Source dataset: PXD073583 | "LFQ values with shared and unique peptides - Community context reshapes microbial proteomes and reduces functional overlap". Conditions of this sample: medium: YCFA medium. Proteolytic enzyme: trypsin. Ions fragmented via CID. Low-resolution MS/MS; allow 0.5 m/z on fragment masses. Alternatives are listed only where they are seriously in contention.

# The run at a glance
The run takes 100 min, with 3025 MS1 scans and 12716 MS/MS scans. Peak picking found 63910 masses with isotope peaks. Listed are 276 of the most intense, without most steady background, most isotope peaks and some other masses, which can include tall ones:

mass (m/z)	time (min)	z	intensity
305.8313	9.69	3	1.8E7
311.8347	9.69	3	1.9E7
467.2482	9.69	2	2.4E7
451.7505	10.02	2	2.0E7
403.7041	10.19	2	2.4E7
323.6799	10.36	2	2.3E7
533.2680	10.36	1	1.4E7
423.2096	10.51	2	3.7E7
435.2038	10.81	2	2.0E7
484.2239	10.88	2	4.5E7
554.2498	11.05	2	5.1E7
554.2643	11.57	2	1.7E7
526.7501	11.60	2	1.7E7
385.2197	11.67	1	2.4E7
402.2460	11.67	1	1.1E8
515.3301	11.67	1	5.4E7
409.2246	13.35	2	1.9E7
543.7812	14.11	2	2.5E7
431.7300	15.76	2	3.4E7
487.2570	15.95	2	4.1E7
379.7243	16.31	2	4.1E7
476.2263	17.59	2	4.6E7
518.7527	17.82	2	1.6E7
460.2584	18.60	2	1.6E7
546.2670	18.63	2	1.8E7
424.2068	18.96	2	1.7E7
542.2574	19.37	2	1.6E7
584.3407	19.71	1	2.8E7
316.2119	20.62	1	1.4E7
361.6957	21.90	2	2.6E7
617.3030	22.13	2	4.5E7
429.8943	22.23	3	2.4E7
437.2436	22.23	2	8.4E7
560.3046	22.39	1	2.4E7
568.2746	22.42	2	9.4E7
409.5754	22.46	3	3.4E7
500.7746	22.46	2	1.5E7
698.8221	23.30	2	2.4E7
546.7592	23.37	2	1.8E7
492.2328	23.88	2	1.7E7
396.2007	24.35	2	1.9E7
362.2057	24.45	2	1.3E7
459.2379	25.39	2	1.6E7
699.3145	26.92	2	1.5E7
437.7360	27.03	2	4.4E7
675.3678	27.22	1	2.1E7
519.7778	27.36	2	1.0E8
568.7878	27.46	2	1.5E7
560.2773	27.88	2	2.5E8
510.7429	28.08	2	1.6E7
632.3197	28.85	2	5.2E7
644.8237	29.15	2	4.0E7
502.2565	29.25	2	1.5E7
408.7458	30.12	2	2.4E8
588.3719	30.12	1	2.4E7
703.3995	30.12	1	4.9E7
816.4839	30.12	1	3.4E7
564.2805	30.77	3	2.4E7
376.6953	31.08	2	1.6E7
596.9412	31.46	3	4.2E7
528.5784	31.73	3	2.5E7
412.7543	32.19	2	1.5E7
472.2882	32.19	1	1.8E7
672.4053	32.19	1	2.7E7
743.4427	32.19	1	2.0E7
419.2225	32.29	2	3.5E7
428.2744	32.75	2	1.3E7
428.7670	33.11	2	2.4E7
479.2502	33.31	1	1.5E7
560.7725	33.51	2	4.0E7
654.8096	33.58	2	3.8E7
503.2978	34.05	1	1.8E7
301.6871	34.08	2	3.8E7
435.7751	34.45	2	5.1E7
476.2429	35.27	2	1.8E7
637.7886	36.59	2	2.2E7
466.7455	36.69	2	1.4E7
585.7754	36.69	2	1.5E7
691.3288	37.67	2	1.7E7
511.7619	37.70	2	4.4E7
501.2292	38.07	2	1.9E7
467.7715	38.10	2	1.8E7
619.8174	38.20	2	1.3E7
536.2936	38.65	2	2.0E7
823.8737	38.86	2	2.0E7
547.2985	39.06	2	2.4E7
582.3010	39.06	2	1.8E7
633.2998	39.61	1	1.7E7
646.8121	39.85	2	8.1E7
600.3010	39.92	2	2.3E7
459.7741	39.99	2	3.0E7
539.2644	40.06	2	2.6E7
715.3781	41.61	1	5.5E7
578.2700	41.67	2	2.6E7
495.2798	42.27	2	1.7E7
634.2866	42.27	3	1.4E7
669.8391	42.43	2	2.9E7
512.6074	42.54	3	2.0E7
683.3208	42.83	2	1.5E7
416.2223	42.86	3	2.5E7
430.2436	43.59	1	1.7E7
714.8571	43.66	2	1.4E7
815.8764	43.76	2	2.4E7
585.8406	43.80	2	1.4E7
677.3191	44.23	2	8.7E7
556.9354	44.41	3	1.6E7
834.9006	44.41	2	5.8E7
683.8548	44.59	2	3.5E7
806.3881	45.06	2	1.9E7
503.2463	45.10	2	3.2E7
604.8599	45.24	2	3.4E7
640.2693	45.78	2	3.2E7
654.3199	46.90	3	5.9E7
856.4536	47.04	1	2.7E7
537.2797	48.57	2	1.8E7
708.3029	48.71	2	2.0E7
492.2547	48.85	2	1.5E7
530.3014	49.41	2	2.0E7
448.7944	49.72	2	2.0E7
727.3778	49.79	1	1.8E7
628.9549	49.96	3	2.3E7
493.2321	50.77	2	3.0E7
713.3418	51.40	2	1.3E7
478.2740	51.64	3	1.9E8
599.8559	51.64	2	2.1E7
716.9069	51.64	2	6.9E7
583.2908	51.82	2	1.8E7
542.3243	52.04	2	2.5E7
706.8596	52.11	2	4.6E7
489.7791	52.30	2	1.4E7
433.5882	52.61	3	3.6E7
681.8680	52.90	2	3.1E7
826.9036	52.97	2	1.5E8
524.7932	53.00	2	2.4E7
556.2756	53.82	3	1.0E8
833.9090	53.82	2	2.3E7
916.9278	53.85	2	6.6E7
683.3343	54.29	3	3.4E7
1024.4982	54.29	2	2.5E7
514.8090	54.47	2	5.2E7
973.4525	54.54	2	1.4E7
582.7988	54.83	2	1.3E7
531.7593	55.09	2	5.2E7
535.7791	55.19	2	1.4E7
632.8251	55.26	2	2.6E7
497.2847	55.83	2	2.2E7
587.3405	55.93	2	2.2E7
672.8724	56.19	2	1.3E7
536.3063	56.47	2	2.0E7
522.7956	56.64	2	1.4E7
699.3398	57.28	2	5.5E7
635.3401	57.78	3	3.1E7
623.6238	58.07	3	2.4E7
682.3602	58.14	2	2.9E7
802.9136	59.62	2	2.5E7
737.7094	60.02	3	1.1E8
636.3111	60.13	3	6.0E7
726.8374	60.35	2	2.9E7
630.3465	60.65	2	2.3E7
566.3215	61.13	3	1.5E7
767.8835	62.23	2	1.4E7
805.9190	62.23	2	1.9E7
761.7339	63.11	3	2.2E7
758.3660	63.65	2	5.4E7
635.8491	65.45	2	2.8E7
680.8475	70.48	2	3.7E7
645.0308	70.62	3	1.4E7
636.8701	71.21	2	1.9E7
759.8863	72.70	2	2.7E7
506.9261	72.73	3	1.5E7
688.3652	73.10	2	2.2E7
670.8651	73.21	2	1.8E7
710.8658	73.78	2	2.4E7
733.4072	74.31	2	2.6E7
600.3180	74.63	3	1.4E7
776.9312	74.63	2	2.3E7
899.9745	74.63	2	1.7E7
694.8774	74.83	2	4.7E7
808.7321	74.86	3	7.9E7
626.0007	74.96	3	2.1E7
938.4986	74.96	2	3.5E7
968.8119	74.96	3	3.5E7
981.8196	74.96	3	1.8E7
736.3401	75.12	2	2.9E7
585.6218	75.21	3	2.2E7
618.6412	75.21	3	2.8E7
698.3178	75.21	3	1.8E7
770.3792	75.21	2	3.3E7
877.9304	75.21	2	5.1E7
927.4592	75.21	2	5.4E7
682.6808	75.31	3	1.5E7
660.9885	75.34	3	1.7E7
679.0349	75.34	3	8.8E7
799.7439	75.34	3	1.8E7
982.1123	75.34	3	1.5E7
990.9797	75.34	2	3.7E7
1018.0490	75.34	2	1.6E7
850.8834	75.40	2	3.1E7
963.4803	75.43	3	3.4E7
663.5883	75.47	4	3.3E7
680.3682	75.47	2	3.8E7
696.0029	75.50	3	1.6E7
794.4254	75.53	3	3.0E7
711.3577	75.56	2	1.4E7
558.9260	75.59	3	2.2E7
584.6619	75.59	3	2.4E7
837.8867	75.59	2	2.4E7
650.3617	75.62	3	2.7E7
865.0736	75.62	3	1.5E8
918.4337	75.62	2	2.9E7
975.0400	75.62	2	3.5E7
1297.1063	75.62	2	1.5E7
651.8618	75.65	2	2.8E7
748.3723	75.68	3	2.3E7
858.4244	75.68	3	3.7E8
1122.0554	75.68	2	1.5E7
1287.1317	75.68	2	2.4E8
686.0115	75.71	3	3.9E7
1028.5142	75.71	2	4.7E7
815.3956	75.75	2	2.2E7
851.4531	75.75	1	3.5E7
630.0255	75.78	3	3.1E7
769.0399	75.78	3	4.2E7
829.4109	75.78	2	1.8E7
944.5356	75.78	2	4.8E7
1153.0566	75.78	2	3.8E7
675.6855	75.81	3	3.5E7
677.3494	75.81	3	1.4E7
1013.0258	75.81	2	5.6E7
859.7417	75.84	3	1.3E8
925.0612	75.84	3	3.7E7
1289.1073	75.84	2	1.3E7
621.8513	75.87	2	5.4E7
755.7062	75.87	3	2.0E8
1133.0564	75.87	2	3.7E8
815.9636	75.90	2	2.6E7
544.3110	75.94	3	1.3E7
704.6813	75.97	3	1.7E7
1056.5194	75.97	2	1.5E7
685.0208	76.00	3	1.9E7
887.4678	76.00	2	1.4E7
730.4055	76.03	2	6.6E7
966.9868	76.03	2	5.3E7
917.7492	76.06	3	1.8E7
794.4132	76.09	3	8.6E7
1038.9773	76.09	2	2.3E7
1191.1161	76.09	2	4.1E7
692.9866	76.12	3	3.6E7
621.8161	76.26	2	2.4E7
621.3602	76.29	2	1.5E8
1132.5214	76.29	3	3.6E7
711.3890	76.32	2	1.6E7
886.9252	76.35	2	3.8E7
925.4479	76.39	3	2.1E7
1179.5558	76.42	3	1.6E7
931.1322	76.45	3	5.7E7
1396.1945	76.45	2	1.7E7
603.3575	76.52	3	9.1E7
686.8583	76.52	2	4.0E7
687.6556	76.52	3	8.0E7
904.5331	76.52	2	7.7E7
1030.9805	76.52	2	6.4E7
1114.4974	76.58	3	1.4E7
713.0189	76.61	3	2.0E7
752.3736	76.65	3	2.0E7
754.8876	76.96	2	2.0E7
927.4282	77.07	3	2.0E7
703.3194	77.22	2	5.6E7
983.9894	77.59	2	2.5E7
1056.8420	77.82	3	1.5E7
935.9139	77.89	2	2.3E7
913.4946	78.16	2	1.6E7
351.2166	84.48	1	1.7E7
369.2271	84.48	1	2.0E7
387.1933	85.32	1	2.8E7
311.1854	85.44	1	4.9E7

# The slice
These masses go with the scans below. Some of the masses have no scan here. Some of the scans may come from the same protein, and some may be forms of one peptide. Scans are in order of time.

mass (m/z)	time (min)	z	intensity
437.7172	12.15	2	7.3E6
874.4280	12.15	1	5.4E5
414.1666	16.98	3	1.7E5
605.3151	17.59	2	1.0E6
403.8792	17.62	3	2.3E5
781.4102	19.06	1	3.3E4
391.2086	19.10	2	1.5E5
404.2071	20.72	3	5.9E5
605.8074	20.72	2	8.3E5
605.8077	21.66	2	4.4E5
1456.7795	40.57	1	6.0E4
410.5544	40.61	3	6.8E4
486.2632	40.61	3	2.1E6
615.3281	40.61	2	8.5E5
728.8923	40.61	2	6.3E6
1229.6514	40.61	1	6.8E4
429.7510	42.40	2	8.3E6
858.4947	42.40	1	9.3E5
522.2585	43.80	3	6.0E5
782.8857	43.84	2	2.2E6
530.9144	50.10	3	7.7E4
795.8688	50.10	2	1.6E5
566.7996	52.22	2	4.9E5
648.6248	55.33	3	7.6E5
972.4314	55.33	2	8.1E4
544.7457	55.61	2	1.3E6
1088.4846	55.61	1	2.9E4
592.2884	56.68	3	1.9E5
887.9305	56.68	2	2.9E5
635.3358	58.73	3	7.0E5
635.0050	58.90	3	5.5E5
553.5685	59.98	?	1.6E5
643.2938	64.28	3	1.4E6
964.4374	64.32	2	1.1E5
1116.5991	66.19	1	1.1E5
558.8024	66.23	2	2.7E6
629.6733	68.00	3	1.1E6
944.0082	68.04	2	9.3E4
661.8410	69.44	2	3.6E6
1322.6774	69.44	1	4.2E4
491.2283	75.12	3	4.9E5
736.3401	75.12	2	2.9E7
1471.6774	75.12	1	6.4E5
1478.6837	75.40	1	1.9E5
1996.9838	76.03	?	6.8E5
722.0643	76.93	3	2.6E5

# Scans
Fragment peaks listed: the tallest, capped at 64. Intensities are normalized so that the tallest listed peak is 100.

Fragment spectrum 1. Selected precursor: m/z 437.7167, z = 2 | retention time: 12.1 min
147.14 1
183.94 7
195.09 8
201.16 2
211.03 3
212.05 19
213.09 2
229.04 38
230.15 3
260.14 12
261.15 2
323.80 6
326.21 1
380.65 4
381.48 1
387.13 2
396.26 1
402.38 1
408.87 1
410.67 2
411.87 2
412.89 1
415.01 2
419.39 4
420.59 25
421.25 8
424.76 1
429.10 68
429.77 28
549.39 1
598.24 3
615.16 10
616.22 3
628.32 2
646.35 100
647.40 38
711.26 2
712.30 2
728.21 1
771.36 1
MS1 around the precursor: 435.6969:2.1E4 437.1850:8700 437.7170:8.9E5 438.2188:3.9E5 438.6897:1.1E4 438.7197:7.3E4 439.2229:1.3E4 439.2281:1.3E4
Match: NNPSSDIK
Chance of being right: 0.95
Protein: Endoglucanase (SAMN02745229_01123, A0A1M5WR76, Butyrivibrio fibrisolvens)
Peak labels:
ion	m/z
b2-H2O	211.03
b2-NH3	212.05
b2	229.04
y2	260.14
y6²⁺	323.80
y7²⁺	380.65
precursor-H2O²⁺	429.10
b6-NH3	598.24
b6	615.16
b6 iso1	616.22
y6	646.35
y6 iso1	647.40

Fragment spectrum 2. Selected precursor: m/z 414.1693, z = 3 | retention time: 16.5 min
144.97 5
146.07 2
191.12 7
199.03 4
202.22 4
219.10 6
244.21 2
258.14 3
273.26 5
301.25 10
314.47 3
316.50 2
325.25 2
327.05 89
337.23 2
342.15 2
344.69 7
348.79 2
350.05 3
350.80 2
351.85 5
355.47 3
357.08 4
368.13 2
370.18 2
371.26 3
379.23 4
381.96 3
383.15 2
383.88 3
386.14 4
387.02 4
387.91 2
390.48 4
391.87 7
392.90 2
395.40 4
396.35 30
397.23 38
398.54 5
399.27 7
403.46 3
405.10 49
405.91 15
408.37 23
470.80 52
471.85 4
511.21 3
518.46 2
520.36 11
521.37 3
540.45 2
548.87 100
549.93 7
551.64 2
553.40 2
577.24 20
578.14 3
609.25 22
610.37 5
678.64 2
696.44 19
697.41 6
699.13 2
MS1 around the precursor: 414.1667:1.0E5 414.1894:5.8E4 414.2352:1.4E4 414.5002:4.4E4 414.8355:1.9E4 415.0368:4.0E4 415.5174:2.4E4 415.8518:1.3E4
Match: not identified

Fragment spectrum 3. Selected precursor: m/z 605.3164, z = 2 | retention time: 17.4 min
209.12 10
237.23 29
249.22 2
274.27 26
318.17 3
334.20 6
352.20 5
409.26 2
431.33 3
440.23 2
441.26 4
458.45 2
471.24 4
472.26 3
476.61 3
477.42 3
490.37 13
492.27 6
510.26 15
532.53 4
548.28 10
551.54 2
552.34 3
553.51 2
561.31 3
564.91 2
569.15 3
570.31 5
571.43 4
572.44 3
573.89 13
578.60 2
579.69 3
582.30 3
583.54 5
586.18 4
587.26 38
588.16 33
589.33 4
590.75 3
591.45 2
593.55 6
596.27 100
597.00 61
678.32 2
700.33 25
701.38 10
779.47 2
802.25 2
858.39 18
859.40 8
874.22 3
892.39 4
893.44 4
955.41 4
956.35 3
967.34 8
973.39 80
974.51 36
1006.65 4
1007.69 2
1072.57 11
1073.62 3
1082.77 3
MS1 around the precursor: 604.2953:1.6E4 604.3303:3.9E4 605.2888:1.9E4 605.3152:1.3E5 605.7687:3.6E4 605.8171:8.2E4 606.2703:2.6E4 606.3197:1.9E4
Match: HVDGTPATINGK
Chance of being right: 0.99
Protein: Endoglucanase (SAMN02745229_01123, A0A1M5WR76, Butyrivibrio fibrisolvens)
Peak labels:
ion	m/z
a2	209.12
b2	237.23
y3	318.17
b3-H2O	334.20
b3	352.20
b4	409.26
y4	431.33
b5-H2O	492.27
b5	510.26
precursor-H2O²⁺	596.27
b7	678.32
y7	700.33
y7 iso1	701.38
b8	779.47
y9	858.39
y9 iso1	859.40
b9	892.39
y10-H2O	955.41
y10-H2O iso1	956.35
y10	973.39
y10 iso1	974.51
b10	1006.65
b10 iso1	1007.69
y11	1072.57
y11 iso1	1073.62

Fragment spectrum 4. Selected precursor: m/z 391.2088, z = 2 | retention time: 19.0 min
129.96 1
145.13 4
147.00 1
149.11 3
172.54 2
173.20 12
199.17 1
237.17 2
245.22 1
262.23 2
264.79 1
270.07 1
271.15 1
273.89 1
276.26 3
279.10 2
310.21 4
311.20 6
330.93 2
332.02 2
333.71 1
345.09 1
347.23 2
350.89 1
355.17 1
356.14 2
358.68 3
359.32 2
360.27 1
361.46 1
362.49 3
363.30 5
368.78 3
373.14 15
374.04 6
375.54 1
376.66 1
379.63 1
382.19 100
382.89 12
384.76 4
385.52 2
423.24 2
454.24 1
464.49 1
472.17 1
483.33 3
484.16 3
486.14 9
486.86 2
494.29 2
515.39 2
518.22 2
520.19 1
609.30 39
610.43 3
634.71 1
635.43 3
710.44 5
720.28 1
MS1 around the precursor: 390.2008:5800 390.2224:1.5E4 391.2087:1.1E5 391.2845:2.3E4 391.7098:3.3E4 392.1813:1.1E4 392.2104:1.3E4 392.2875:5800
Match: ATDAIYK
Chance of being right: 0.90
Protein: Maltose alpha-D-glucosyltransferase/ alpha-amylase (SAMN02745229_03003, A0A1M6AQN2, Butyrivibrio fibrisolvens)
Peak labels:
ion	m/z
a2	145.13
b2	173.20
y2	310.21
precursor-H2O²⁺	382.19
y4	494.29
y5	609.30
y5 iso1	610.43
b6	635.43
y6	710.44

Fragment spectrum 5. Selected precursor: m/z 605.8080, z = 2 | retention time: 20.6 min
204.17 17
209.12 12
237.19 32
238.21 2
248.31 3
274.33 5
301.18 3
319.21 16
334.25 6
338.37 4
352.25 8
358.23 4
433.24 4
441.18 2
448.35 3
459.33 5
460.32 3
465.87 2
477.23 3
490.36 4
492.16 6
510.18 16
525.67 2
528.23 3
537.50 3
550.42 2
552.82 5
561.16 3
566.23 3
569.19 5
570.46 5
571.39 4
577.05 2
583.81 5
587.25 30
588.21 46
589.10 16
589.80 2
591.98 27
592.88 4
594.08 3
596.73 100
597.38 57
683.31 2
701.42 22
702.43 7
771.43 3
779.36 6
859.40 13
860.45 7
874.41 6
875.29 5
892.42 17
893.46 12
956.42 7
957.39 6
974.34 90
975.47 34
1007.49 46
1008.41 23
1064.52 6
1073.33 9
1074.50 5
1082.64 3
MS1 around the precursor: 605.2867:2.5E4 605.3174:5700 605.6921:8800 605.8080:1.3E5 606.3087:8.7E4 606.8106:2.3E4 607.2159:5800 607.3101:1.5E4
Compared with scan 3, this peptide measures about 0.98 Da heavier. Shared peaks include scan 3's b2, b3, b5, b8 and b9.
Match: HVDGTPATIN(deam)GK
Chance of being right: 0.99
Protein: Endoglucanase (SAMN02745229_01123, A0A1M5WR76, Butyrivibrio fibrisolvens)
Peak labels:
ion	m/z
y2	204.17
a2	209.12
b2	237.19
y3-H2O	301.18
y3	319.21
b3-H2O	334.25
b3	352.25
b5-H2O	492.16
b5	510.18
y6-NH3	587.25
precursor-H2O²⁺	596.73
y7-H2O	683.31
y7	701.42
y7 iso1	702.43
b8	779.36
y9	859.40
y9 iso1	860.45
b9-H2O	874.41
b9	892.42
b9 iso1	893.46
y10-H2O	956.42
y10	974.34
y10 iso1	975.47
b10	1007.49
b10 iso1	1008.41
b11	1064.52

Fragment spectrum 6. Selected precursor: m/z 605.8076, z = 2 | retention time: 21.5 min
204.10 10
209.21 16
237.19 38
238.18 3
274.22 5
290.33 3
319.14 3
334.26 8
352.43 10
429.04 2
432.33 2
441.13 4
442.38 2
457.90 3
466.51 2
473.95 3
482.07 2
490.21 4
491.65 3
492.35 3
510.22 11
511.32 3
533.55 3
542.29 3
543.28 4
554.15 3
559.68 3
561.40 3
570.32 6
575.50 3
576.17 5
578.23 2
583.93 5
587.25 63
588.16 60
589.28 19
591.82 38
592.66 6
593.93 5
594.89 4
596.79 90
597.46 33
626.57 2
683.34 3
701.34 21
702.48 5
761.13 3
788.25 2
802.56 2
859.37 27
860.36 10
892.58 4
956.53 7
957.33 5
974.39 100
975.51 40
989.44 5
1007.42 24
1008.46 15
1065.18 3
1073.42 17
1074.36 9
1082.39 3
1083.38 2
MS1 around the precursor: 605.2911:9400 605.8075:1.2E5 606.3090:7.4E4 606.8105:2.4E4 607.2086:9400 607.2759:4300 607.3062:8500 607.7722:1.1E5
The same precursor as scan 5. Recurring here: scan 5's b2, b5, b10, y2, y3, y7, y9 and y10.
Match: HVDGTPATIN(deam)GK
Chance of being right: 0.99
Protein: Endoglucanase (SAMN02745229_01123, A0A1M5WR76, Butyrivibrio fibrisolvens)
Peak labels:
ion	m/z
y2	204.10
a2	209.21
b2	237.19
y3	319.14
b3-H2O	334.26
y4	432.33
b5	510.22
b5 iso1	511.32
y6-NH3	587.25
precursor-H2O²⁺	596.79
y7-H2O	683.34
y7	701.34
y7 iso1	702.48
y9	859.37
y9 iso1	860.36
y10-H2O	956.53
y10	974.39
y10 iso1	975.51
b10-H2O	989.44
b10	1007.42
b10 iso1	1008.46
y11	1073.42
y11 iso1	1074.36

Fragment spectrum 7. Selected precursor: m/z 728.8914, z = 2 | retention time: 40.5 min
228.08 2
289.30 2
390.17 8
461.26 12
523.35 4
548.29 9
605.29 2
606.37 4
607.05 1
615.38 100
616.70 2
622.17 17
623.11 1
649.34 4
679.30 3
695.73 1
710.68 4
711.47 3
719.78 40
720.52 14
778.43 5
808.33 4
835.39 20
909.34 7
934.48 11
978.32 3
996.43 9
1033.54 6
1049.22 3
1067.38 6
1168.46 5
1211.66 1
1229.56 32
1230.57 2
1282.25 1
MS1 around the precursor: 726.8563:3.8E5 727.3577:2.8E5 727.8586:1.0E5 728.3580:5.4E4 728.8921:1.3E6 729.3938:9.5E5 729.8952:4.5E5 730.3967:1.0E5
Match: NIPVVVGETSATNR
Chance of being right: 0.99
Protein: Endoglucanase (SAMN02745229_01123, A0A1M5WR76, Butyrivibrio fibrisolvens)
Peak labels:
ion	m/z
b2	228.08
y3	390.17
y4	461.26
b5	523.35
y5	548.29
b6-NH3	605.29
y12-H2O²⁺	606.37
y12²⁺	615.38
b6	622.17
b6 iso1	623.11
y6	649.34
b7	679.30
precursor-H2O²⁺	719.78
y7	778.43
b8	808.33
y8	835.39
b9	909.34
y9	934.48
b10-H2O	978.32
b10	996.43
y10	1033.54
b11	1067.38
b12	1168.46
y12-H2O	1211.66
y12	1229.56
y12 iso1	1230.57

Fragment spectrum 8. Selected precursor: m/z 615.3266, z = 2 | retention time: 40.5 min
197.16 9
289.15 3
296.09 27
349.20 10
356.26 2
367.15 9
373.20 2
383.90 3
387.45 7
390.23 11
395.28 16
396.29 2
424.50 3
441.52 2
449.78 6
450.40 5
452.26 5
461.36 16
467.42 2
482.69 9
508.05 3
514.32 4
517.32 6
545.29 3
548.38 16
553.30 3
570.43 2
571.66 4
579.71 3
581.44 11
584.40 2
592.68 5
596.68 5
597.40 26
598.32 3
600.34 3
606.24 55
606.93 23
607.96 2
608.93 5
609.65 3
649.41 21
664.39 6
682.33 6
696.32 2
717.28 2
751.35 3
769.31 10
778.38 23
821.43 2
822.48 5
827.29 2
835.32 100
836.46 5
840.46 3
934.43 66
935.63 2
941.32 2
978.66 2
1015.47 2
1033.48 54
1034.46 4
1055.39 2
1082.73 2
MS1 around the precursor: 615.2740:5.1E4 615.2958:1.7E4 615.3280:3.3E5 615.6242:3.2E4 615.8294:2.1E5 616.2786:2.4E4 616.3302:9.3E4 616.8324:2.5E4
Relative to scan 7, the neutral mass is about 227.13 Da lighter. The two peak together, so the shorter may have broken off the longer in the ion source. Shared peaks include that scan's y3, y4, y5, y6, y7, y8, y9 and y10. Moved by the same mass: that scan's b5 to 296.09 (b3 here), b6 to 395.28 (b4 here), b7 to 452.26 (b5 here), b8 to 581.44 (b6 here), b9 to 682.33 (b7 here).
Match: PVVVGETSATNR
Chance of being right: 0.99
Protein: Endoglucanase (SAMN02745229_01123, A0A1M5WR76, Butyrivibrio fibrisolvens)
Peak labels:
ion	m/z
b2	197.16
y2	289.15
b3	296.09
a4	367.15
y3-NH3	373.20
y3	390.23
b4	395.28
b4 iso1	396.29
b5	452.26
y4	461.36
y10²⁺	517.32
y5	548.38
a6	553.30
b6	581.44
precursor-H2O²⁺	606.24
y6	649.41
b7-H2O	664.39
b7	682.33
b8-H2O	751.35
b8	769.31
y7	778.38
b9-H2O	822.48
y8	835.32
y8 iso1	836.46
b9	840.46
y9	934.43
y9 iso1	935.63
y10	1033.48
y10 iso1	1034.46

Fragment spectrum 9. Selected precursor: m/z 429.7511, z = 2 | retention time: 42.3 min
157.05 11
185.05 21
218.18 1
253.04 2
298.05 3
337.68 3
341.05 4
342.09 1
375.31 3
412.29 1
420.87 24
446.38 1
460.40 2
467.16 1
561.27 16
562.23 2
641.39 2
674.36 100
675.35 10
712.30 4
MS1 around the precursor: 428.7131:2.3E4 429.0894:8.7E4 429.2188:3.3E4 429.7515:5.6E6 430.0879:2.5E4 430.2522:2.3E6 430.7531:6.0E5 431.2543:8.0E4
Match: ALIDEVAK
Chance of being right: 0.99
Protein: Endoglucanase (SAMN02745229_01123, A0A1M5WR76, Butyrivibrio fibrisolvens)
Peak labels:
ion	m/z
a2	157.05
b2	185.05
y2	218.18
b3	298.05
y6²⁺	337.68
precursor-H2O²⁺	420.87
y5	561.27
y5 iso1	562.23
b6	641.39
y6	674.36
y6 iso1	675.35
b7	712.30

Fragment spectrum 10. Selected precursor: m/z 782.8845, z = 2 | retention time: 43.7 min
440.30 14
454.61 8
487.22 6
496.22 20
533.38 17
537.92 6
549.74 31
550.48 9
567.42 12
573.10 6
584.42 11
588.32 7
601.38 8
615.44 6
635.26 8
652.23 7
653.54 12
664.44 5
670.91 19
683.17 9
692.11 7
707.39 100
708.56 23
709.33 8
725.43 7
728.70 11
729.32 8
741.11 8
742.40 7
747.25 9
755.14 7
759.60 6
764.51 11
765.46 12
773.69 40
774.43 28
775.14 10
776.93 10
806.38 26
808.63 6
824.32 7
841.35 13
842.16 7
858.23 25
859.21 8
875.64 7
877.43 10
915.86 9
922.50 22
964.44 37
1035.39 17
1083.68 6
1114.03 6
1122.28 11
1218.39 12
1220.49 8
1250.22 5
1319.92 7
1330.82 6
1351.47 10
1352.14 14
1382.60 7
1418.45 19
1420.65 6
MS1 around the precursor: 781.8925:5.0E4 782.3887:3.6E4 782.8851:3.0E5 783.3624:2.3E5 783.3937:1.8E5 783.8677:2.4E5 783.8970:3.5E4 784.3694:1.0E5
Match: VNNDSASAVSSWTVK
Chance of being right: 0.99
Protein: Endoglucanase (SAMN02745229_01123, A0A1M5WR76, Butyrivibrio fibrisolvens)
Peak labels:
ion	m/z
y4	533.38
a6	573.10
y6	707.39
y6 iso1	708.56
b8-H2O	741.11
b8-NH3	742.40
precursor-H2O²⁺	773.69
y7	806.38
b9-NH3	841.35
b9-NH3 iso1	842.16
b9	858.23
b9 iso1	859.21
y8	877.43
y9	964.44
y10	1035.39
y11	1122.28
b12	1218.39
y12-NH3	1220.49
y13	1351.47
b14	1418.45

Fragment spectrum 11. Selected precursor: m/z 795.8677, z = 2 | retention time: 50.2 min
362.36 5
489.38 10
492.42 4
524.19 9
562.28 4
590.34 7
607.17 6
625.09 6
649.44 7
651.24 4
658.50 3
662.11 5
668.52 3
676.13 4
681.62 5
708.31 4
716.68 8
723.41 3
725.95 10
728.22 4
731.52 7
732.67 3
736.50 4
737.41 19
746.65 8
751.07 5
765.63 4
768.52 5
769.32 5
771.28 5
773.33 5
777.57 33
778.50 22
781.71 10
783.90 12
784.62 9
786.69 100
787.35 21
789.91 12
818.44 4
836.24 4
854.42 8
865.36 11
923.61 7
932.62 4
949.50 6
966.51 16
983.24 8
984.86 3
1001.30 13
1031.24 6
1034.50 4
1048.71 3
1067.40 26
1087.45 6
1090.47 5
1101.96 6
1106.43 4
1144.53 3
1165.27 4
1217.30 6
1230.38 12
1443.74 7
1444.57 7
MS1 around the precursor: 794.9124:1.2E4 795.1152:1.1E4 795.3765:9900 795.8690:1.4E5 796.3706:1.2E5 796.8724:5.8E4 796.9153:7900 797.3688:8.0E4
Match: ASDSYTTQFTDNLK
Chance of being right: 0.99
Protein: Endoglucanase (SAMN02745229_01123, A0A1M5WR76, Butyrivibrio fibrisolvens)
Peak labels:
ion	m/z
y4	489.38
b5	524.19
y5	590.34
b6-H2O	607.17
b6	625.09
b7-H2O	708.31
y12²⁺	716.68
y6	737.41
precursor-H2O²⁺	786.69
b8-H2O	836.24
b8	854.42
y7	865.36
y8-NH3	949.50
y8	966.51
b9-H2O	983.24
b9	1001.30
y9	1067.40
b11	1217.30
y10	1230.38
b13	1444.57

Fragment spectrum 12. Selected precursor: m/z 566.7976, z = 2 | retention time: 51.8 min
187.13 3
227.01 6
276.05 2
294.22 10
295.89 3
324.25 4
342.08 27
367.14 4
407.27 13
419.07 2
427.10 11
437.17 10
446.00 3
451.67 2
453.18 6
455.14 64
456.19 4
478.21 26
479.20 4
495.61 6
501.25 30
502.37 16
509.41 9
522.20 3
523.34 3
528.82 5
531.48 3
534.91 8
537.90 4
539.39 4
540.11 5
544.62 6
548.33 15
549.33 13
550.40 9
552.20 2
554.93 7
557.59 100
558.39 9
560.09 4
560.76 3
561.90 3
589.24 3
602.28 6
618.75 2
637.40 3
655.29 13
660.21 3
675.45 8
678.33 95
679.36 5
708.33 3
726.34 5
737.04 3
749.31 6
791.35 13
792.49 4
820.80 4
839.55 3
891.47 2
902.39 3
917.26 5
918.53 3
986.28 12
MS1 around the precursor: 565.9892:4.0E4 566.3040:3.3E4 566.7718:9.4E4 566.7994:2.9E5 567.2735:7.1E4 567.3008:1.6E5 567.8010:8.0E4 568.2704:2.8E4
Match: DPEIISAIM(ox)K
Chance of being right: 0.99
Protein: Endoglucanase (SAMN02745229_01123, A0A1M5WR76, Butyrivibrio fibrisolvens)
Peak labels:
ion	m/z
y2-H2O	276.05
y2	294.22
b3	342.08
y3	407.27
a4	427.10
b4-H2O	437.17
b4	455.14
b4 iso1	456.19
y4	478.21
y4 iso1	479.20
y9²⁺	509.41
precursor-H2O²⁺	557.59
b6	655.29
y6	678.33
y6 iso1	679.36
b7-H2O	708.33
b7	726.34
y7	791.35
y7 iso1	792.49
y8-H2O	902.39

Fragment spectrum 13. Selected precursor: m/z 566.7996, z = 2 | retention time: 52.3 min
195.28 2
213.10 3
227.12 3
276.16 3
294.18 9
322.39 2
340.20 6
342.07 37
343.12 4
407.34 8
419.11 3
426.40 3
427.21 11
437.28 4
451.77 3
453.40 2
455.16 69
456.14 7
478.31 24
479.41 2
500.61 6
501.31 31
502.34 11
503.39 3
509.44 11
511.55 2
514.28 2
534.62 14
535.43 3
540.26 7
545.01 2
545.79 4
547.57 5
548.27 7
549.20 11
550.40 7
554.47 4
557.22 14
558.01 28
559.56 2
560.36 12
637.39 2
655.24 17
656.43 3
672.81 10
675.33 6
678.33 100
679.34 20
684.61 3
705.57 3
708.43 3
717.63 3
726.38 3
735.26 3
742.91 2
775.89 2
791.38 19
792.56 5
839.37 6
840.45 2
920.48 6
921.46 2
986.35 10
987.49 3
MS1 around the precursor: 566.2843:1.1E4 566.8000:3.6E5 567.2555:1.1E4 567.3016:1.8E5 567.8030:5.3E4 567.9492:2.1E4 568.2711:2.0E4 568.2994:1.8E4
The same precursor as scan 12. The peaks in common include scan 12's b4, b6, b7, y2, y4, y6, y7 and y9²⁺.
Match: DPEIISAIM(ox)K
Chance of being right: 0.99
Protein: Endoglucanase (SAMN02745229_01123, A0A1M5WR76, Butyrivibrio fibrisolvens)
Peak labels:
ion	m/z
b2	213.10
y2-H2O	276.16
y2	294.18
b3	342.07
a4	427.21
b4	455.16
b4 iso1	456.14
y4	478.31
y4 iso1	479.41
y9²⁺	509.44
a5	540.26
y5-NH3	548.27
precursor-H2O²⁺	558.01
b6	655.24
b6 iso1	656.43
y6	678.33
y6 iso1	679.34
b7	726.38
y7	791.38
y7 iso1	792.56
b8	839.37
b8 iso1	840.45
y8	920.48
y8 iso1	921.46
b9	986.35
b9 iso1	987.49

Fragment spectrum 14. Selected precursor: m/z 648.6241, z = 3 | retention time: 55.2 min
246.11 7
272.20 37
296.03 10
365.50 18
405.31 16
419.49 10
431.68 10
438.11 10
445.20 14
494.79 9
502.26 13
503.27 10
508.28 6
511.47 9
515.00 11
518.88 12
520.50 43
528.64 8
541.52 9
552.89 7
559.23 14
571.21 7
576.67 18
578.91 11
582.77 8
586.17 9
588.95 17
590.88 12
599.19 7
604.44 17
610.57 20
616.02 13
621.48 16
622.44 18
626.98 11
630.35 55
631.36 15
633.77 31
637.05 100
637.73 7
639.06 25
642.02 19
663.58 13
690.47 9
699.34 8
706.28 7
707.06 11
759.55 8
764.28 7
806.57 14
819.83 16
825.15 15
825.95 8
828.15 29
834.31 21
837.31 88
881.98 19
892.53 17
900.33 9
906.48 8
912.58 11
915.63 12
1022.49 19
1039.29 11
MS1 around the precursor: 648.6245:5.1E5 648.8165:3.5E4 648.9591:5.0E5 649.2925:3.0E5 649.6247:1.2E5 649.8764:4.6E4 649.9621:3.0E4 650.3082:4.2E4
Match: NYDYHLVFETM(ox)NEPR
Chance of being right: 0.90
Protein: Endoglucanase (SAMN02745229_01123, A0A1M5WR76, Butyrivibrio fibrisolvens)
Peak labels:
ion	m/z
y2	272.20
y8²⁺	520.50
b10²⁺	642.02
b11-H2O²⁺	706.28
y13²⁺	834.31
b13²⁺	837.31
y7	892.53
y14-H2O²⁺	906.48
y14²⁺	915.63
y8	1039.29

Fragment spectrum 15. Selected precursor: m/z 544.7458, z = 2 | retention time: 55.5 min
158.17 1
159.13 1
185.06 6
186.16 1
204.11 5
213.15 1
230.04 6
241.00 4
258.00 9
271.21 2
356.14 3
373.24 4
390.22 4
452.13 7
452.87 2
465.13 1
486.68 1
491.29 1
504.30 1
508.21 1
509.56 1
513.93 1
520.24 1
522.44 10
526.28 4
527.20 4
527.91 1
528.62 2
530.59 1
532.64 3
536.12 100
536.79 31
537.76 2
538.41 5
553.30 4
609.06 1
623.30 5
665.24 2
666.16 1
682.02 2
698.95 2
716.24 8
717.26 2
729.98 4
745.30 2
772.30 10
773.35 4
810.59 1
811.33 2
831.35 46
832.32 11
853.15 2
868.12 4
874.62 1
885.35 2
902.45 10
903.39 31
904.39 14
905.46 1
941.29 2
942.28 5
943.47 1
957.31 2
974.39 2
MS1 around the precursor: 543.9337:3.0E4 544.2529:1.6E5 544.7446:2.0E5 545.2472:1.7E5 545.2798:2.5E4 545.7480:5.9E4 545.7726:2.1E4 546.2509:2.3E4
Match: WADYYWGK
Chance of being right: 0.99
Protein: Endoglucanase (SAMN02745229_01123, A0A1M5WR76, Butyrivibrio fibrisolvens)
Peak labels:
ion	m/z
y2	204.11
a2	230.04
b2	258.00
y3	390.22
y4	553.30
y5	716.24
y5 iso1	717.26
y6	831.35
y6 iso1	832.32
y7	902.45
b7	942.28
b7 iso1	943.47

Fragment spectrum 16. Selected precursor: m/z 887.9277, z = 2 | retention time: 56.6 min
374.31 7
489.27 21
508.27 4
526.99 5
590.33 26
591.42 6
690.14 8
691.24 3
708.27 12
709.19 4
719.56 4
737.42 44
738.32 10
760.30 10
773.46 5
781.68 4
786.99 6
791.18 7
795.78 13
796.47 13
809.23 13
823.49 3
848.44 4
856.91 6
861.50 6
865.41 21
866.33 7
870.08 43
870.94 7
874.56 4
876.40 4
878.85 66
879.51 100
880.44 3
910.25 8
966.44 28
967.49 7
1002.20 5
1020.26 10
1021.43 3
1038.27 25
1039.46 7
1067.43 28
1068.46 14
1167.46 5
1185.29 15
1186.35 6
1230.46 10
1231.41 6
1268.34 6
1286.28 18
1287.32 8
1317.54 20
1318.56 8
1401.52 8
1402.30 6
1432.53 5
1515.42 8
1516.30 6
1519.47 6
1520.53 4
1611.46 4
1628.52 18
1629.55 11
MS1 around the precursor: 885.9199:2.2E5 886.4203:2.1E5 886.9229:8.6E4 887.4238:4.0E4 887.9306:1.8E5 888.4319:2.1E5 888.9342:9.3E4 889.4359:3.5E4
Compared with scan 11, the neutral mass is about 184.12 Da heavier. The peaks in common include that scan's y4, y5, y6, y7, y8, y9 and y10. Moved by the same mass: that scan's b5 to 708.27 (b7 here), b6 to 809.23 (b8 here), b8 to 1038.27 (b10 here), b9 to 1185.29 (b11 here), b11 to 1401.52 (b13 here).
Match: ALASDSYTTQFTDNLK
Chance of being right: 0.99
Protein: Endoglucanase (SAMN02745229_01123, A0A1M5WR76, Butyrivibrio fibrisolvens)
Peak labels:
ion	m/z
y3	374.31
y4	489.27
b6-H2O	526.99
y5	590.33
y5 iso1	591.42
b7-H2O	690.14
b7-H2O iso1	691.24
b7	708.27
b7 iso1	709.19
y6	737.42
y6 iso1	738.32
y13²⁺	760.30
b8-H2O	791.18
y14²⁺	795.78
b8	809.23
y7-NH3	848.44
y7	865.41
y7 iso1	866.33
precursor-H2O²⁺	878.85
b9	910.25
y8	966.44
y8 iso1	967.49
b10-H2O	1020.26
b10	1038.27
b10 iso1	1039.46
y9	1067.43
y9 iso1	1068.46
b11-H2O	1167.46
b11	1185.29
b11 iso1	1186.35
y10	1230.46
y10 iso1	1231.41
b12	1286.28
b12 iso1	1287.32
y11	1317.54
y11 iso1	1318.56
b13	1401.52
y12	1432.53
b14	1515.42
b14 iso1	1516.30
y13	1519.47
y13 iso1	1520.53
b15	1628.52
b15 iso1	1629.55

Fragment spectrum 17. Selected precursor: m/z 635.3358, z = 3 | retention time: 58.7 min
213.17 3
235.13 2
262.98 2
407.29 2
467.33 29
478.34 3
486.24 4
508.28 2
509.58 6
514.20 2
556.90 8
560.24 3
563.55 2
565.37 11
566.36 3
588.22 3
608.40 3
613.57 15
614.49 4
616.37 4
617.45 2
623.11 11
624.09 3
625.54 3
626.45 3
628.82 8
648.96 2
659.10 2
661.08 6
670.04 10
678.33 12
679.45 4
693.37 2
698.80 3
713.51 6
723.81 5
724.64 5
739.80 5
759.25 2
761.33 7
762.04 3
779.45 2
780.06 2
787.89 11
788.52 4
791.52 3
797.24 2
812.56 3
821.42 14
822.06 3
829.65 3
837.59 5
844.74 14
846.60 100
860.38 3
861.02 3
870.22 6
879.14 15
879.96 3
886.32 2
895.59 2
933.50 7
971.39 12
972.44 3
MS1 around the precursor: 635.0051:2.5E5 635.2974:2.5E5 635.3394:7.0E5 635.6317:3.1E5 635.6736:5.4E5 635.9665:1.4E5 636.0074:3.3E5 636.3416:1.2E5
Match: NTLQWKDPEIISAIM(ox)K via the M+1 peak
Chance of being right: 0.80
Protein: Endoglucanase (SAMN02745229_01123, A0A1M5WR76, Butyrivibrio fibrisolvens), if the peptide is right
Peak labels:
ion	m/z
y3	407.29
y4	478.34
b9²⁺	556.90
y5	565.37
y5 iso1	566.36
b10²⁺	613.57
b11²⁺	670.04
y6	678.33
y6 iso1	679.45
b12²⁺	713.51
y13²⁺	787.89
y7	791.52
y14²⁺	844.74
b15²⁺	879.14

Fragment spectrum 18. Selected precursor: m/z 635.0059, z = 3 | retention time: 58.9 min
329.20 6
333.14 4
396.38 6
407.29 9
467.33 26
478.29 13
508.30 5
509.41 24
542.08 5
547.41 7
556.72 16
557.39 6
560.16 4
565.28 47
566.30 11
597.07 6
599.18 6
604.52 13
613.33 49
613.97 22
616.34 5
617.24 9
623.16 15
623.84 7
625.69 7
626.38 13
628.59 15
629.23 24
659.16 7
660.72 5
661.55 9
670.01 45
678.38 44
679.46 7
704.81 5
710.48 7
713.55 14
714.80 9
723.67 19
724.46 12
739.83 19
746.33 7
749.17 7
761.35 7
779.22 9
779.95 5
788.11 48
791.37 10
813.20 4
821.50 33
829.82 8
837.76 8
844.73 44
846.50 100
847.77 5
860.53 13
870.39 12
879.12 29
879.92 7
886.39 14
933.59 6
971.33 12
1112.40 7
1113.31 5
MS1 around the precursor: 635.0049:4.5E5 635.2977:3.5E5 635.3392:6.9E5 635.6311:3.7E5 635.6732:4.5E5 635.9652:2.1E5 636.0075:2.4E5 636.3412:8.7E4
Against scan 13, the neutral mass is about 770.41 Da heavier. The peaks in common include scan 13's y4, y6, y7 and y9²⁺. Moved by the same mass: that scan's b3 to 1112.40 (b9 here).
Match: NTLQWKDPEIISAIM(ox)K
Chance of being right: 0.99
Protein: Endoglucanase (SAMN02745229_01123, A0A1M5WR76, Butyrivibrio fibrisolvens)
Peak labels:
ion	m/z
b3	329.20
y7²⁺	396.38
y3	407.29
y4	478.29
y9²⁺	509.41
b9²⁺	556.72
y5	565.28
y5 iso1	566.30
b10-H2O²⁺	604.52
b10²⁺	613.33
precursor-H2O³⁺	629.23
b11²⁺	670.01
y6	678.38
y6 iso1	679.46
b12²⁺	713.55
b13-H2O²⁺	739.83
b13²⁺	749.17
y13²⁺	788.11
y7	791.37
y14²⁺	844.73
b15²⁺	879.12
b7	886.39
b9	1112.40
b9 iso1	1113.31

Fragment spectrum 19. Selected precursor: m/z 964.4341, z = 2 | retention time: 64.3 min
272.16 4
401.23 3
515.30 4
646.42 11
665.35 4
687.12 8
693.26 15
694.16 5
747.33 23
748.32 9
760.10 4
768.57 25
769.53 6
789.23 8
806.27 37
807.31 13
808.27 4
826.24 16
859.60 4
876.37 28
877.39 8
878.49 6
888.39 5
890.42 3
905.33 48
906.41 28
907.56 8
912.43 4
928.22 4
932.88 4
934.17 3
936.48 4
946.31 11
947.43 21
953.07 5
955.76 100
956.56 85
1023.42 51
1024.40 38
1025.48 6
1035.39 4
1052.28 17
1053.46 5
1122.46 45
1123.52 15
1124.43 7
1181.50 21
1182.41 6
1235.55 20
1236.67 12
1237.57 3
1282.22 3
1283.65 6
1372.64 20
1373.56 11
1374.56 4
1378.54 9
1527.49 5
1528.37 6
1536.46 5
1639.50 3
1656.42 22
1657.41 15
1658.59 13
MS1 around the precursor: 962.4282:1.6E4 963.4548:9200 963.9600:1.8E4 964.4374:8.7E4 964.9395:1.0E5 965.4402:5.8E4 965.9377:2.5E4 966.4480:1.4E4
Relative to scan 14, this peptide measures about 16.00 Da lighter. Shared peaks include scan 14's y2. Moved by the same mass, divided by the ion's charge: that scan's y7 to 876.37, y8 to 1023.42, y13²⁺ to 826.24.
Match: NYDYHLVFETMNEPR
Chance of being right: 0.99
Protein: Endoglucanase (SAMN02745229_01123, A0A1M5WR76, Butyrivibrio fibrisolvens)
Peak labels:
ion	m/z
y2	272.16
y3	401.23
y4	515.30
y5	646.42
a5	665.35
b5	693.26
b5 iso1	694.16
y6	747.33
y6 iso1	748.32
y12²⁺	768.57
b6-NH3	789.23
b6	806.27
b6 iso1	807.31
y13²⁺	826.24
y7	876.37
y7 iso1	877.39
b7-NH3	888.39
b7	905.33
b7 iso1	906.41
precursor-H2O²⁺	955.76
y8	1023.42
y8 iso1	1024.40
b8-NH3	1035.39
y9	1122.46
y9 iso1	1123.52
b9	1181.50
b9 iso1	1182.41
y10	1235.55
y10 iso1	1236.67
y11	1372.64
y11 iso1	1373.56
b12	1527.49
b12 iso1	1528.37

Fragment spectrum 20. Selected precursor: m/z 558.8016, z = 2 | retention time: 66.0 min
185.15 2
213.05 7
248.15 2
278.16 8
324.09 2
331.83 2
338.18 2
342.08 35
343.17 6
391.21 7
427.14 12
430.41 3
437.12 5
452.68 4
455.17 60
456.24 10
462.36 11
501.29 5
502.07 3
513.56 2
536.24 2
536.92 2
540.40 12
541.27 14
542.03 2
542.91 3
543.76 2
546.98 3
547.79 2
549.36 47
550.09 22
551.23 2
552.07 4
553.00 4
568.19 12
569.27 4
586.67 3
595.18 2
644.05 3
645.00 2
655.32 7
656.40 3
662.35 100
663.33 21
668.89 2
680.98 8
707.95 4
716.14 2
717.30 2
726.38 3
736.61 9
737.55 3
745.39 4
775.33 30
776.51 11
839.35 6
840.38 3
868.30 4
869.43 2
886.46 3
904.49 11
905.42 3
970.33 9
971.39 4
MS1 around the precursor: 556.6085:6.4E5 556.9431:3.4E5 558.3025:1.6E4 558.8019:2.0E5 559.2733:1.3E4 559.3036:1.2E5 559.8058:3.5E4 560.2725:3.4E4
Against scan 12, this peptide measures about 15.99 Da lighter. Recurring here: scan 12's b3, b4, b6 and b7. Shifted by that mass: that scan's y2 to 278.16, y3 to 391.21, y4 to 462.36, y6 to 662.35, y7 to 775.33.
Match: DPEIISAIMK
Chance of being right: 0.99
Protein: Endoglucanase (SAMN02745229_01123, A0A1M5WR76, Butyrivibrio fibrisolvens)
Peak labels:
ion	m/z
a2	185.15
b2	213.05
y2	278.16
b3-H2O	324.09
b3	342.08
y3	391.21
a4	427.14
b4-H2O	437.12
y8²⁺	452.68
b4	455.17
b4 iso1	456.24
y4	462.36
y9²⁺	501.29
y5	549.36
precursor-H2O²⁺	550.09
b5	568.19
b5 iso1	569.27
b6	655.32
b6 iso1	656.40
y6	662.35
y6 iso1	663.33
b7	726.38
y7	775.33
y7 iso1	776.51
b8	839.35
b8 iso1	840.38
y8-H2O	886.46
y8	904.49
y8 iso1	905.42
b9	970.33
b9 iso1	971.39

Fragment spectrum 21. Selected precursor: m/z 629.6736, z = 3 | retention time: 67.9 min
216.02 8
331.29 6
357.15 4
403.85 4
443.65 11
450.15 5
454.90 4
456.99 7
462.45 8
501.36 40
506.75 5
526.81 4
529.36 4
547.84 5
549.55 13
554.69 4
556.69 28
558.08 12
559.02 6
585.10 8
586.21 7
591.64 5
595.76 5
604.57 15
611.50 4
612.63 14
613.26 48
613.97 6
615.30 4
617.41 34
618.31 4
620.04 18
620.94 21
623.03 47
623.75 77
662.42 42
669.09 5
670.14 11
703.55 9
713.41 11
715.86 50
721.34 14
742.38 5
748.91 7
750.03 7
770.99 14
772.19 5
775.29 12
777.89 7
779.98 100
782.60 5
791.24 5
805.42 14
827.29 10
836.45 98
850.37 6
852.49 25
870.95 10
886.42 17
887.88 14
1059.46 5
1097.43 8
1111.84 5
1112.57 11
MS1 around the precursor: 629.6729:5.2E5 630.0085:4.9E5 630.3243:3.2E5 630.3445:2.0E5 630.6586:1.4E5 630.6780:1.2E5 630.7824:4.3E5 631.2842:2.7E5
Compared with scan 18, the neutral mass is about 16.00 Da lighter. The peaks in common include scan 18's b7, b9, b9²⁺, b10²⁺, b11²⁺, b12²⁺ and b13²⁺. Shifted by that mass, divided by the ion's charge: that scan's b15²⁺ to 870.95, y4 to 462.45, y6 to 662.42, y7 to 775.29, y9²⁺ to 501.36.
Match: NTLQWKDPEIISAIMK
Chance of being right: 0.99
Protein: Endoglucanase (SAMN02745229_01123, A0A1M5WR76, Butyrivibrio fibrisolvens)
Peak labels:
ion	m/z
b2	216.02
b7²⁺ or y8-H2O²⁺	443.65
y4	462.45
y9²⁺	501.36
b9²⁺	556.69
b10-H2O²⁺	604.57
b10²⁺	613.26
y11²⁺	623.03
precursor-H2O³⁺	623.75
y6	662.42
b11²⁺	670.14
b12²⁺	713.41
y12²⁺	715.86
b13²⁺	748.91
y13-H2O²⁺	770.99
y7	775.29
y13²⁺	779.98
b14²⁺	805.42
y14²⁺	836.45
b15²⁺	870.95
b7	886.42
b9	1112.57

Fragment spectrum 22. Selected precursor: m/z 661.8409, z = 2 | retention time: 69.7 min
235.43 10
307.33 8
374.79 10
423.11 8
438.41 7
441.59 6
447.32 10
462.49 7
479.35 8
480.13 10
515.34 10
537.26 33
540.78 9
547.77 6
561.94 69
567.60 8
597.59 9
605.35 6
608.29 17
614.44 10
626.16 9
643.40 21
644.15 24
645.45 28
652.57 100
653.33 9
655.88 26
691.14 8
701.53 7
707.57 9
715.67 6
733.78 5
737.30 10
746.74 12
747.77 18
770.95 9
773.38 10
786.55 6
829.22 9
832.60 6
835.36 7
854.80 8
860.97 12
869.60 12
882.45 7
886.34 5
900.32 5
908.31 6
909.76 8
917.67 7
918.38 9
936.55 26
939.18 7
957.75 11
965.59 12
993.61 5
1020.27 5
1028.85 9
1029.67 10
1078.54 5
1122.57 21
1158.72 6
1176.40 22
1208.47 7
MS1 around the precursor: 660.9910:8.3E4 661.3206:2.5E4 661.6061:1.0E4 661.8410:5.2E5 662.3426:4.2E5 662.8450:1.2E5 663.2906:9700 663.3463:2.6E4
Match: SIWTQVANEFK
Chance of being right: 0.99
Protein: Endoglucanase (SAMN02745229_01123, A0A1M5WR76, Butyrivibrio fibrisolvens)
Peak labels:
ion	m/z
y3	423.11
y4	537.26
y9²⁺	561.94
y5	608.29
precursor-H2O²⁺	652.57
b7	786.55
y7	835.36
b8-H2O	882.45
b8	900.32
y8	936.55
y9	1122.57

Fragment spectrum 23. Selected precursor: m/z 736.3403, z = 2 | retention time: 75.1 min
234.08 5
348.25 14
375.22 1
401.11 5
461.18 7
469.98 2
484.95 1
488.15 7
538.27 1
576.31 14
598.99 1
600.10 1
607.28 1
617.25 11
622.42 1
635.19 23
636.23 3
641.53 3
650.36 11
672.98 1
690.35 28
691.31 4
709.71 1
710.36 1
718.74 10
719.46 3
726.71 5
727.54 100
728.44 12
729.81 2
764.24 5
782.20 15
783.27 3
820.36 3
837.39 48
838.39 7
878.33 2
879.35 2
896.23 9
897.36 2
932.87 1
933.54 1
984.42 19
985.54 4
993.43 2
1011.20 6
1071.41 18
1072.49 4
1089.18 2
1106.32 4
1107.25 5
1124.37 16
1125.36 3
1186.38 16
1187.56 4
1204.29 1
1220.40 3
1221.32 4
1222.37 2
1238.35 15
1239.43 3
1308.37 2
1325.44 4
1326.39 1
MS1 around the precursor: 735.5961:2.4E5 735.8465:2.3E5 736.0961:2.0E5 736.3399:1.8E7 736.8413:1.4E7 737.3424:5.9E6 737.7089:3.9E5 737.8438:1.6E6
Match: GDIDSFFNDLNSK
Chance of being right: 0.99
Protein: Endoglucanase (SAMN02745229_01123, A0A1M5WR76, Butyrivibrio fibrisolvens)
Peak labels:
ion	m/z
y2	234.08
y3	348.25
b4	401.11
y4	461.18
b5	488.15
y5	576.31
b6-H2O	617.25
b6	635.19
b6 iso1	636.23
y11²⁺	650.36
y6	690.35
y6 iso1	691.31
precursor-H2O²⁺	727.54
b7-H2O	764.24
b7	782.20
b7 iso1	783.27
y7-NH3	820.36
y7	837.39
y7 iso1	838.39
b8-H2O	878.33
b8	896.23
b8 iso1	897.36
y8	984.42
y8 iso1	985.54
b9	1011.20
y9	1071.41
y9 iso1	1072.49
b10-H2O	1106.32
b10-NH3	1107.25
b10	1124.37
b10 iso1	1125.36
y10	1186.38
y10 iso1	1187.56
b11-H2O	1220.40
b11-NH3	1221.32
b11-NH3 iso1	1222.37
b11	1238.35
b11 iso1	1239.43
b12	1325.44
b12 iso1	1326.39

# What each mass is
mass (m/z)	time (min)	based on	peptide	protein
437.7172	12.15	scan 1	NNPSSDIK	Endoglucanase (A0A1M5WR76)
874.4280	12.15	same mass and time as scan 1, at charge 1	NNPSSDIK	Endoglucanase (A0A1M5WR76)
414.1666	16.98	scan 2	no label	-
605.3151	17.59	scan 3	HVDGTPATINGK	Endoglucanase (A0A1M5WR76)
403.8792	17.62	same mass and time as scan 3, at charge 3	HVDGTPATINGK	Endoglucanase (A0A1M5WR76)
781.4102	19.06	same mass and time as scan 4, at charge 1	ATDAIYK	Maltose alpha-D-glucosyltransferase/ alpha-amylase (A0A1M6AQN2)
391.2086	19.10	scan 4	ATDAIYK	Maltose alpha-D-glucosyltransferase/ alpha-amylase (A0A1M6AQN2)
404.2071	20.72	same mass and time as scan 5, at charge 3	HVDGTPATIN(deam)GK	Endoglucanase (A0A1M5WR76)
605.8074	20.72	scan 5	HVDGTPATIN(deam)GK	Endoglucanase (A0A1M5WR76)
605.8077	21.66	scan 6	HVDGTPATIN(deam)GK	Endoglucanase (A0A1M5WR76)
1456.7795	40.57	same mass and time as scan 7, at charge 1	NIPVVVGETSATNR	Endoglucanase (A0A1M5WR76)
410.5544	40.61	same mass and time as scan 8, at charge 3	PVVVGETSATNR	Endoglucanase (A0A1M5WR76)
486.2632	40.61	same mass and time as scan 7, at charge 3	NIPVVVGETSATNR	Endoglucanase (A0A1M5WR76)
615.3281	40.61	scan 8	PVVVGETSATNR	Endoglucanase (A0A1M5WR76)
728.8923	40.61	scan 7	NIPVVVGETSATNR	Endoglucanase (A0A1M5WR76)
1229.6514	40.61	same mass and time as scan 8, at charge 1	PVVVGETSATNR	Endoglucanase (A0A1M5WR76)
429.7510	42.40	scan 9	ALIDEVAK	Endoglucanase (A0A1M5WR76)
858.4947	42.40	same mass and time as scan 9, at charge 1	ALIDEVAK	Endoglucanase (A0A1M5WR76)
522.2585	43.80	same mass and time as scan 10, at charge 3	VNNDSASAVSSWTVK	Endoglucanase (A0A1M5WR76)
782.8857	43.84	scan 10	VNNDSASAVSSWTVK	Endoglucanase (A0A1M5WR76)
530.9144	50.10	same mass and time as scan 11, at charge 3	ASDSYTTQFTDNLK	Endoglucanase (A0A1M5WR76)
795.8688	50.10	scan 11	ASDSYTTQFTDNLK	Endoglucanase (A0A1M5WR76)
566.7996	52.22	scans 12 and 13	DPEIISAIM(ox)K	Endoglucanase (A0A1M5WR76)
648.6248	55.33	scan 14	NYDYHLVFETM(ox)NEPR	Endoglucanase (A0A1M5WR76)
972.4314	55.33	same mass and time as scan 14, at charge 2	NYDYHLVFETM(ox)NEPR	Endoglucanase (A0A1M5WR76)
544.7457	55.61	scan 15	WADYYWGK	Endoglucanase (A0A1M5WR76)
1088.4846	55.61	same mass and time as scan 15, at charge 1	WADYYWGK	Endoglucanase (A0A1M5WR76)
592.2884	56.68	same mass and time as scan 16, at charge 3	ALASDSYTTQFTDNLK	Endoglucanase (A0A1M5WR76)
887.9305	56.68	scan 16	ALASDSYTTQFTDNLK	Endoglucanase (A0A1M5WR76)
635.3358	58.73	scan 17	NTLQWKDPEIISAIM(ox)K via the M+1 peak (uncertain)	Endoglucanase (A0A1M5WR76), if the peptide is right
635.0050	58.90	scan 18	NTLQWKDPEIISAIM(ox)K	Endoglucanase (A0A1M5WR76)
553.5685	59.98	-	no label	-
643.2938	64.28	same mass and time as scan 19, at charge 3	NYDYHLVFETMNEPR	Endoglucanase (A0A1M5WR76)
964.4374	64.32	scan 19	NYDYHLVFETMNEPR	Endoglucanase (A0A1M5WR76)
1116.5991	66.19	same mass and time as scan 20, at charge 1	DPEIISAIMK	Endoglucanase (A0A1M5WR76)
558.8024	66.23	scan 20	DPEIISAIMK	Endoglucanase (A0A1M5WR76)
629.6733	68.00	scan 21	NTLQWKDPEIISAIMK	Endoglucanase (A0A1M5WR76)
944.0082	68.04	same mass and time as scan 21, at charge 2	NTLQWKDPEIISAIMK	Endoglucanase (A0A1M5WR76)
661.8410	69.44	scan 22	SIWTQVANEFK	Endoglucanase (A0A1M5WR76)
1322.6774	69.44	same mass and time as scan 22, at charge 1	SIWTQVANEFK	Endoglucanase (A0A1M5WR76)
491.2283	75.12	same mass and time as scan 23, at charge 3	GDIDSFFNDLNSK	Endoglucanase (A0A1M5WR76)
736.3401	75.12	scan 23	GDIDSFFNDLNSK	Endoglucanase (A0A1M5WR76)
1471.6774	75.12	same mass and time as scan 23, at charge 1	GDIDSFFNDLNSK	Endoglucanase (A0A1M5WR76)
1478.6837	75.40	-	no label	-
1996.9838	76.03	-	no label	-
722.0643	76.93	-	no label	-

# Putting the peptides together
- Scans 1, 3, 5, 6, 7, 8, 9, 10, 11, 12, 13, 14, 15, 16, 18, 19, 20, 21, 22 and 23: 14 peptides of Endoglucanase (SAMN02745229_01123, A0A1M5WR76, Butyrivibrio fibrisolvens). These scans cover residues 86-93, 169-194, 207-214, 284-312, 317-330, 339-346, 381-408 and 461-475 of its 534 residues. Scan 17 may belong here too.